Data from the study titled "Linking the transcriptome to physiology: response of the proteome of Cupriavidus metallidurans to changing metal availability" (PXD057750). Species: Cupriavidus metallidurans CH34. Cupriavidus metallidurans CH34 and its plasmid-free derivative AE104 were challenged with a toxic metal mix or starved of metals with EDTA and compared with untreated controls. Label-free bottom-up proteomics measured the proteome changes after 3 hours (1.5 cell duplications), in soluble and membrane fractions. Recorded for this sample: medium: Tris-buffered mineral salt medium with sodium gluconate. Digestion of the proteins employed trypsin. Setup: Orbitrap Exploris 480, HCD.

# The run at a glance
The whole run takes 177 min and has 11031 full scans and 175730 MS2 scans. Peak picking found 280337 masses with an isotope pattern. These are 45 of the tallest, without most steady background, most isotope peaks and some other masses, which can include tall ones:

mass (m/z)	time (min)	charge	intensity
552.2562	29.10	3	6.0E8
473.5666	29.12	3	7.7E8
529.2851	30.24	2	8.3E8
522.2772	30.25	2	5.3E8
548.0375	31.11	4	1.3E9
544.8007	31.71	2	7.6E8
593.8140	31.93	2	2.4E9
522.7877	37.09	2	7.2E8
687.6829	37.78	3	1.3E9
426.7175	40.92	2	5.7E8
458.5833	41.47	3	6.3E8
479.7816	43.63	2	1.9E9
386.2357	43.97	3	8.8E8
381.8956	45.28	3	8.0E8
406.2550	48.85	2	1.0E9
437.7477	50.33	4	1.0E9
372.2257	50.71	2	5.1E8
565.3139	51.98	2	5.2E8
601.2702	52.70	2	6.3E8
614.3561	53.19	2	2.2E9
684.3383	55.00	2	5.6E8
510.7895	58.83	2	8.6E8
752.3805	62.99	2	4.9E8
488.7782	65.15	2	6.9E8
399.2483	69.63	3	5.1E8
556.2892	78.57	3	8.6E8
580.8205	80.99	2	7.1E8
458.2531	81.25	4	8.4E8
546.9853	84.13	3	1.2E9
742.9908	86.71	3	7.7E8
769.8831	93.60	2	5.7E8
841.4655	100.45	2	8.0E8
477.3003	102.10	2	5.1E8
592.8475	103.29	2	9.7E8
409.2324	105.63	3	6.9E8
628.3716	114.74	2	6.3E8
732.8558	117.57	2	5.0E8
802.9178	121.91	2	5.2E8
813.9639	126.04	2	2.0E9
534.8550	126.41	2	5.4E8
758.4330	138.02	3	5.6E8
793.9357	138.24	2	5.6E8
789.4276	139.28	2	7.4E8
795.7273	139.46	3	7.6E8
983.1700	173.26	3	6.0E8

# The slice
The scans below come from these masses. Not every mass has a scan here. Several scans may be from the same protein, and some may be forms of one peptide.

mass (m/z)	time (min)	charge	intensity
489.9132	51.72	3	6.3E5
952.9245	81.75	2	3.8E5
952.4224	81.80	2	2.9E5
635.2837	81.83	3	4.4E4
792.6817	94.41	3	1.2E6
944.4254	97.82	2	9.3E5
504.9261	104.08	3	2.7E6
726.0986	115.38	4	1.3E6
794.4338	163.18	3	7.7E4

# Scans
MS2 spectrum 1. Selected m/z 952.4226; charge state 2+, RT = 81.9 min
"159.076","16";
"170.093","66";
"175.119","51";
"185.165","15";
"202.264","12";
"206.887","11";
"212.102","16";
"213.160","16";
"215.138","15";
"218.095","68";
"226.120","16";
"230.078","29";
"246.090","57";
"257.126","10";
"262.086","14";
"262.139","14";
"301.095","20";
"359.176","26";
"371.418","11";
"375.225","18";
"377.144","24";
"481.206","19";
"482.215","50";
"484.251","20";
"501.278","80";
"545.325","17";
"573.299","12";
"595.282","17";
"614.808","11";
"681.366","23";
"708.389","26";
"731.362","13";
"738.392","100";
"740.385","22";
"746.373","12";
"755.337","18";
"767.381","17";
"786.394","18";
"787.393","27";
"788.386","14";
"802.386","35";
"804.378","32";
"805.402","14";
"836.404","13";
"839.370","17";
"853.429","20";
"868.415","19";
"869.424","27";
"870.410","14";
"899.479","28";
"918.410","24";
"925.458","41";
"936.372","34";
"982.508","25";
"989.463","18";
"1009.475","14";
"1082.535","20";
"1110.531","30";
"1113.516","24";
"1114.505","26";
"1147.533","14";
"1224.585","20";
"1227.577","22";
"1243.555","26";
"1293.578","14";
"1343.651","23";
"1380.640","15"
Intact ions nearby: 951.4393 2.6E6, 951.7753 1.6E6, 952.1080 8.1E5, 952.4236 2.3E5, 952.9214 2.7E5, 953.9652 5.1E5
Shortlist:
  DNFM[Oxidation]SGDQAVDYGLIDK [90%]
What each peak is: 262.139 y2, 375.225 y3, 545.325 y5, 708.389 y6, 1380.640 y13, 230.078 b2, 377.144 b3, 805.402 y7-18, 755.337 y14-18^2

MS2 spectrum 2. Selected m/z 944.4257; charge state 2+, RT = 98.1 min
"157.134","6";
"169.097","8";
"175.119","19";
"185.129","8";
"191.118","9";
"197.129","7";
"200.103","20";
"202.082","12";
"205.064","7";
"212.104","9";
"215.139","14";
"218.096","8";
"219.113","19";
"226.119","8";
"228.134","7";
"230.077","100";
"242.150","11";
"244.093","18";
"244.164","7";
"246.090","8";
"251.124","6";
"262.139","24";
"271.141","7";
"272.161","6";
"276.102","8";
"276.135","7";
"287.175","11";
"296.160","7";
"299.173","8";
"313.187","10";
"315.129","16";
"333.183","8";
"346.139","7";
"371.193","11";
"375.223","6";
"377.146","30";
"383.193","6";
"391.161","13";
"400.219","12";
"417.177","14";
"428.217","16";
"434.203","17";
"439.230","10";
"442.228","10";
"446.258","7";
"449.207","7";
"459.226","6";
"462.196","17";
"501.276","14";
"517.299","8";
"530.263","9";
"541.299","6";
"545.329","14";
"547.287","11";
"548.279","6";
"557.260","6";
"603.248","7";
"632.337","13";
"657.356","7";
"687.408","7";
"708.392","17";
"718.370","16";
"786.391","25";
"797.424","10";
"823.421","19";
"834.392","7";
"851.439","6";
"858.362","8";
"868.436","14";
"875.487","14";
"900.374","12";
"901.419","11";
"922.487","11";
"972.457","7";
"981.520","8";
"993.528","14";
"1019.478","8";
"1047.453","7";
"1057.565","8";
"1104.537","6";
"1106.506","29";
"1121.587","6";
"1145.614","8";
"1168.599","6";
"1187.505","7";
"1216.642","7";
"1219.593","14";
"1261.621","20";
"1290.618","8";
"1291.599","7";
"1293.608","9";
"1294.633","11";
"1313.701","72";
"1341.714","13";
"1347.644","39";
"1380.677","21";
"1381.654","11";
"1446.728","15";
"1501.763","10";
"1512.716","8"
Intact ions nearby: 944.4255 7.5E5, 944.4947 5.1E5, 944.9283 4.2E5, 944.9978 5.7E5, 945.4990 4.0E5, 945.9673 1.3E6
Compared with scan 1, the neutral mass is about 15.99 Da lighter. The peaks in common include scan 1's b2, b3, y2, y3, y5 and y6.
Shortlist:
  DNFMSGDQAVDYGLIDK [99%]
What each peak is: 262.139 y2, 375.223 y3, 545.329 y5, 708.392 y6, 823.421 y7, 922.487 y8, 993.528 y9, 1121.587 y10, 230.077 b2, 377.146 b3, 1219.593 y11-17, 202.082 a2, 276.102 internal MSG, 299.173 internal QAV, 315.129 internal DQA
Probably mixed in: EIAQVGAISANSDASIGER, charge 2, m/z 944.48; its peaks: 175.119 y1, 442.228 b4, 541.299 b5, 632.337 y6, 834.392 y8, 1019.478 y10, 1106.506 y11, 1347.644 y14

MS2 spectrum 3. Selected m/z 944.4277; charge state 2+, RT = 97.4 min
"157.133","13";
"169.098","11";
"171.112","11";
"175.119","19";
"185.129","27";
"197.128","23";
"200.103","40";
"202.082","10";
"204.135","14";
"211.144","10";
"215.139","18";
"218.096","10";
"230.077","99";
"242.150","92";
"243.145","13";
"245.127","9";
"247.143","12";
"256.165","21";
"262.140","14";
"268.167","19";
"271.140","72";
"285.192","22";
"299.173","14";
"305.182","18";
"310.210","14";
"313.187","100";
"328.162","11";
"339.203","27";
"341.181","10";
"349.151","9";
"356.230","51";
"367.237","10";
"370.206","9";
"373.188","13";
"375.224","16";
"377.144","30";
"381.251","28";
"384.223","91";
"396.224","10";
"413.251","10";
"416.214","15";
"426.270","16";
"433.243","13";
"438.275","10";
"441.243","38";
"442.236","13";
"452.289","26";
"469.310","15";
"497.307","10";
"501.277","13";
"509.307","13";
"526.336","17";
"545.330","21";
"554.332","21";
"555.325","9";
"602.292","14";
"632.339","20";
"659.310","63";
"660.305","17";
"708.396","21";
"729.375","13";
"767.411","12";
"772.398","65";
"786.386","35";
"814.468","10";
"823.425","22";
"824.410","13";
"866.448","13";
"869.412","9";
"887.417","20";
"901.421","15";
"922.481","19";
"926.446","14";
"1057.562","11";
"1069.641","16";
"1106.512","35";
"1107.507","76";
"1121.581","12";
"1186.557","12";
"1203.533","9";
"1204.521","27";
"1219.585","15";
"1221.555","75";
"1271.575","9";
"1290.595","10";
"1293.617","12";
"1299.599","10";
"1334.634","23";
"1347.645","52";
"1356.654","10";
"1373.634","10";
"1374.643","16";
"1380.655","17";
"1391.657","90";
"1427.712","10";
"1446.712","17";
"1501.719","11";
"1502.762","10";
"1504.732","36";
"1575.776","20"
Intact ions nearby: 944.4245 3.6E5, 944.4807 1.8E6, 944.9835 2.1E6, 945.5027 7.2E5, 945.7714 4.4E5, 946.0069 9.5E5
Same precursor as scan 2. Recurring here: scan 2's b3, y2, y3, y5, y6, y7, y8 and y10.
Shortlist:
  DNFMSGDQAVDYGLIDK [90%]
What each peak is: 262.140 y2, 375.224 y3, 545.330 y5, 708.396 y6, 823.425 y7, 922.481 y8, 1121.581 y10, 1293.617 y12, 1380.655 y13, 230.077 b2, 377.144 b3, 1219.585 y11-17, 202.082 a2, 349.151 a3

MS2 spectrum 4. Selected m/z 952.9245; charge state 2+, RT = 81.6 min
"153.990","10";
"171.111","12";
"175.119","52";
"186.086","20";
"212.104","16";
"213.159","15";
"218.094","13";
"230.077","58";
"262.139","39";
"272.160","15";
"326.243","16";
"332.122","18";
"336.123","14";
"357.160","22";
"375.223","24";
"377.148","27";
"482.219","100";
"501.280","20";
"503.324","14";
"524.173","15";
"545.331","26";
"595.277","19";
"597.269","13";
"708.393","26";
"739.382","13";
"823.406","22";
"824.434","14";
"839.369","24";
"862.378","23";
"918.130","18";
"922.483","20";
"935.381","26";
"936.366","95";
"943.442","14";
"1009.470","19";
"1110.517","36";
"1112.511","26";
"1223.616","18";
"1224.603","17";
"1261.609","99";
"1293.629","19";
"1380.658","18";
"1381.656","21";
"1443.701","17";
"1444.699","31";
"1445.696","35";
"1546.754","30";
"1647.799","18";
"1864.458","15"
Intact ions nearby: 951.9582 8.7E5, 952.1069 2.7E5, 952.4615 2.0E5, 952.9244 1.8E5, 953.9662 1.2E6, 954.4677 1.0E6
Shortlist:
  DNFM[Oxidation]SGDQAVDYGLIDK selected as M+1 [99%]
What each peak is: 262.139 y2, 375.223 y3, 545.331 y5, 708.393 y6, 823.406 y7, 922.483 y8, 1293.629 y12, 1380.658 y13, 230.077 b2, 377.148 b3, 524.173 b4, 1381.656 y13 13C

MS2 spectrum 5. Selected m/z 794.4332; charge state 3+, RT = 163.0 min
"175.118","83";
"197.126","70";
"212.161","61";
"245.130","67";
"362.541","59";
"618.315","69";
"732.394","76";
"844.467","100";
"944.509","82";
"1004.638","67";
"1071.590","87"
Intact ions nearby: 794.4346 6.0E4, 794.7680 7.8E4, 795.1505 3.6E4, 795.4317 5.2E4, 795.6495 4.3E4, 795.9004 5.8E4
Shortlist:
  MIQAGVVPVTWQQVLLEWQR [60%]
What each peak is: 175.118 y1, 844.467 y6, 1071.590 y8, 245.130 b2

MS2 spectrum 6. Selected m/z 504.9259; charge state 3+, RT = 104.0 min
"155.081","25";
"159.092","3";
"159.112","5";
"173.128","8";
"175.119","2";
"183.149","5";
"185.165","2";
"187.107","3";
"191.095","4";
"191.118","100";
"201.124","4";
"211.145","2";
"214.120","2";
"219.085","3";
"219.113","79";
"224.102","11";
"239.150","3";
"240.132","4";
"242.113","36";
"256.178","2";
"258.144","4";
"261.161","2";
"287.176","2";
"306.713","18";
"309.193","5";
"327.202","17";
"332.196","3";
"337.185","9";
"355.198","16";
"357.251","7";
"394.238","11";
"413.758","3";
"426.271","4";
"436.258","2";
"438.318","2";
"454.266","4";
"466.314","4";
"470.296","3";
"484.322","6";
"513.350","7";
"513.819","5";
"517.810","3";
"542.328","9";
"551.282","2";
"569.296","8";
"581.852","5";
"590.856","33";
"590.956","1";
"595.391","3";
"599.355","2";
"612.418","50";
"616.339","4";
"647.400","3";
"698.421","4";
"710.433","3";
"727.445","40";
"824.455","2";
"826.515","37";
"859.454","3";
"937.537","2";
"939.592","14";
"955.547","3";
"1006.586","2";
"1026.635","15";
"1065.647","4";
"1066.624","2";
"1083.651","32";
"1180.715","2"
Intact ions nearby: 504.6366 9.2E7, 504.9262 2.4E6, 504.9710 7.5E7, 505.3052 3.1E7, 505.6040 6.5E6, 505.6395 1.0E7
Shortlist: not identified
Some peaks fit a peptide that may have been co-isolated: AFLPGSLVDVRPIK, charge 3, m/z 504.64; its peaks: 219.113 b2, 332.196 b3, 357.251 y3, 513.350 y4, 612.418 y5, 727.445 y6, 826.515 y7, 939.592 y8, 1026.635 y9, 1083.651 y10

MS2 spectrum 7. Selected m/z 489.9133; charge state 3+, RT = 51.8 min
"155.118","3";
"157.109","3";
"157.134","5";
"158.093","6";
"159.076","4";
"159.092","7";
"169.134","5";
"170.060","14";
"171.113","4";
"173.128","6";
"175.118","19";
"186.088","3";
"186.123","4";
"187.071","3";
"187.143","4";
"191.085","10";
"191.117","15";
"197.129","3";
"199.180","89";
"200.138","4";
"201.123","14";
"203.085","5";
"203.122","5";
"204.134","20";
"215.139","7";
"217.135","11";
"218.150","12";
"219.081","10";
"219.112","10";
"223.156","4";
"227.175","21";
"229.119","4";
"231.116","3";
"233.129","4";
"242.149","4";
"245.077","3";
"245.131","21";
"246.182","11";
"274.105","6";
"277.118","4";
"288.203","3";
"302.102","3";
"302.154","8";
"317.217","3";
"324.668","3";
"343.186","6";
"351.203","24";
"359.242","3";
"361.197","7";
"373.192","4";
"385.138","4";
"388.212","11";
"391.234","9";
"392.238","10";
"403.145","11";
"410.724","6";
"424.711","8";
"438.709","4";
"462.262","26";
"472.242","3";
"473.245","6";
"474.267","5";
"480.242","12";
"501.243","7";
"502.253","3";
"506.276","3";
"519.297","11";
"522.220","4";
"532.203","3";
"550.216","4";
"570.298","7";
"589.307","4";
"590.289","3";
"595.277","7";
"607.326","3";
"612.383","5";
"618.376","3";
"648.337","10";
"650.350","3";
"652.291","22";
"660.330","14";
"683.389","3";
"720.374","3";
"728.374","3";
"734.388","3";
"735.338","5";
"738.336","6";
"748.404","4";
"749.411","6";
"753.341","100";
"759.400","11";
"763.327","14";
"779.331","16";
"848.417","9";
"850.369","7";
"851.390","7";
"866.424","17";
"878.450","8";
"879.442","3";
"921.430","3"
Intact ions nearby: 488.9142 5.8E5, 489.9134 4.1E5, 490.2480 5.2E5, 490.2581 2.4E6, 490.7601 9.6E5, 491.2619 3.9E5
Shortlist:
  NRETYDAVMAVAK [75%]
What each peak is: 218.150 y2, 317.217 y3, 519.297 y5, 501.243 b4, 779.331 b6, 850.369 b7, 200.138 y2-18, 201.123 y2-17, 590.289 y11-18^2, 473.245 a4

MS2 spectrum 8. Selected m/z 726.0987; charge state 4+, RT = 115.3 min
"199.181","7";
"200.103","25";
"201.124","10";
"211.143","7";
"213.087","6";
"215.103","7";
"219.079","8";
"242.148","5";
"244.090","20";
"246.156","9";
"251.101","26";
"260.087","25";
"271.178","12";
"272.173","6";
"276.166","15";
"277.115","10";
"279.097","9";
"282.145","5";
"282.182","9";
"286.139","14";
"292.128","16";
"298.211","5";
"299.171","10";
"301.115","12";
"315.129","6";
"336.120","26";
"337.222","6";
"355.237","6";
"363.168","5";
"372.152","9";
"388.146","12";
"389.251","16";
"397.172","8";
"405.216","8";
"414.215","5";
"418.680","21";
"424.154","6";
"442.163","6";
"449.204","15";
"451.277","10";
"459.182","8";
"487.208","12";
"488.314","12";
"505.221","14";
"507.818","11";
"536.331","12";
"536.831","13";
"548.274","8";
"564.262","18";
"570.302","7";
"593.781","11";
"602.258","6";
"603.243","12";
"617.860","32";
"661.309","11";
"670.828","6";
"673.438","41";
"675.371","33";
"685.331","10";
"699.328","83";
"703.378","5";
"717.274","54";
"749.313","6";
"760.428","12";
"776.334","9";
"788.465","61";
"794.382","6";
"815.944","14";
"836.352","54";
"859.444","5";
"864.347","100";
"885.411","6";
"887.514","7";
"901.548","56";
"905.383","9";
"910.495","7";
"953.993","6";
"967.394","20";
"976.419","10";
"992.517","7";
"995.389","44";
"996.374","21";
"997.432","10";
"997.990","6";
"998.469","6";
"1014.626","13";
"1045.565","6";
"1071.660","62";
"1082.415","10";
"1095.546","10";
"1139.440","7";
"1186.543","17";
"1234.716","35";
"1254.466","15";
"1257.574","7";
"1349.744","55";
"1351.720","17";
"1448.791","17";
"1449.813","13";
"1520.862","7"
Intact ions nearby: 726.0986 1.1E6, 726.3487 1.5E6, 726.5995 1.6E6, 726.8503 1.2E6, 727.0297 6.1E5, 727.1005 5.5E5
Shortlist:
  DTDRDNFMSGDQAVDYGLIDK[Carbamidomethyl]VITR [90%]
What each peak is: 276.166 y2, 389.251 y3, 488.314 y4, 673.438 y5, 337.222 y5^2, 788.465 y6, 901.548 y7, 451.277 y7^2, 1014.626 y8, 507.818 y8^2, 1071.660 y9, 536.331 y9^2, 1234.716 y10, 617.860 y10^2, 1349.744 y11, 675.371 y11^2, 1448.791 y12, 760.428 y13^2, 910.495 y16^2, 953.993 y17^2, 603.243 b5, 717.274 b6, 864.347 b7, 995.389 b8, 1082.415 b9, 1139.440 b10, 1254.466 b11, 815.944 y14-17^2, 836.352 a7, 967.394 a8, 200.103 internal QA, 215.103 internal VD, 219.079 internal MS, 251.101 internal DY-28, 260.087 internal SGD, 279.097 internal DY, 286.139 internal AVD, 299.171 internal QAV, 301.115 internal GDQ, 315.129 internal DQA, 336.120 internal DYG, 372.152 internal GDQA, 388.146 internal SGDQ, 449.204 internal AVDY, 536.831 y9^2 13C

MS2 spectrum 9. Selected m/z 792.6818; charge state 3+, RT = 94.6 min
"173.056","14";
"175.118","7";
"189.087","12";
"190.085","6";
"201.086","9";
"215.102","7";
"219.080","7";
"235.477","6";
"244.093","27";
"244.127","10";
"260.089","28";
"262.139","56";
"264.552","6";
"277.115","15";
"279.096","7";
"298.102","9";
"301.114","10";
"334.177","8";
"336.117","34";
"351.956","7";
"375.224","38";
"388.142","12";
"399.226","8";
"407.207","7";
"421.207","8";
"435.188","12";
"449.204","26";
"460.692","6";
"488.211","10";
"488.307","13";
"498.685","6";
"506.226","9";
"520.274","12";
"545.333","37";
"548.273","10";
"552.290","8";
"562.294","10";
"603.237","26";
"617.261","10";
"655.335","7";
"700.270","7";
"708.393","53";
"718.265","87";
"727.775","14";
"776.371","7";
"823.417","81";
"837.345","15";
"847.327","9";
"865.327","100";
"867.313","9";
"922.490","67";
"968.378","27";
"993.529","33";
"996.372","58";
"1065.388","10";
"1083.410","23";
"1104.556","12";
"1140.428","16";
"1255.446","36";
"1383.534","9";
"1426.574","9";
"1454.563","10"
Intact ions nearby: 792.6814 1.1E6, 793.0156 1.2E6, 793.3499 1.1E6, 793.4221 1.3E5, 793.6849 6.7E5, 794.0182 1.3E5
Compared with scan 3, this peptide measures about 488.18 Da heavier. Recurring here: scan 3's y2, y3, y5, y6, y7 and y8. Moved by the same mass: that scan's b2 to 718.265 (b6 here), b3 to 865.327 (b7 here).
Shortlist:
  DTDRDN[Deamidated]FMSGDQAVDYGLIDK [99%]
What each peak is: 262.139 y2, 375.224 y3, 488.307 y4, 545.333 y5, 708.393 y6, 823.417 y7, 922.490 y8, 993.529 y9, 488.211 b4, 603.237 b5, 718.265 b6, 865.327 b7, 996.372 b8, 498.685 b8^2, 1083.410 b9, 1140.428 b10, 1255.446 b11, 1383.534 b12, 1454.563 b13, 727.775 b13^2, 244.127 y2-18, 1104.556 y10-17, 552.290 y10-18^2, 847.327 b7-18, 1065.388 b9-18, 189.087 a2, 968.378 a8, 173.056 internal GD, 215.102 internal VD, 219.080 internal MS, 244.093 internal DQ, 260.089 internal SGD, 279.096 internal DY, 301.114 internal GDQ, 334.177 internal YGL, 336.117 internal DYG, 399.226 internal GLID, 435.188 internal VDYG, 449.204 internal AVDY

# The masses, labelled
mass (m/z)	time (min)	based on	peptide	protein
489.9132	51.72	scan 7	NRETYDAVMAVAK (uncertain)	Isochorismatase hydrolase (Q1LM33), if the peptide is right
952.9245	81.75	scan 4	DNFM[Oxidation]SGDQAVDYGLIDK selected as M+1	clpP
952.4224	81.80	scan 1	DNFM[Oxidation]SGDQAVDYGLIDK	clpP
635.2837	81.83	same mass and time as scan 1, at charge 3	DNFM[Oxidation]SGDQAVDYGLIDK	clpP
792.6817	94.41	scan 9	DTDRDN[Deamidated]FMSGDQAVDYGLIDK	clpP
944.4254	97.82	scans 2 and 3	DNFMSGDQAVDYGLIDK	clpP
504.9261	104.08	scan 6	unassigned	-
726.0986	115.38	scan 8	DTDRDNFMSGDQAVDYGLIDK[Carbamidomethyl]VITR	clpP
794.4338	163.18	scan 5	MIQAGVVPVTWQQVLLEWQR (uncertain)	Isochorismatase hydrolase (Q1LM33), if the peptide is right

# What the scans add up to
- Scans 1, 2, 3, 4, 8 and 9: 3 peptides of ATP-dependent Clp protease proteolytic subunit (clpP, Q1LM62). These scans cover residues 190-214 of its 216 residues.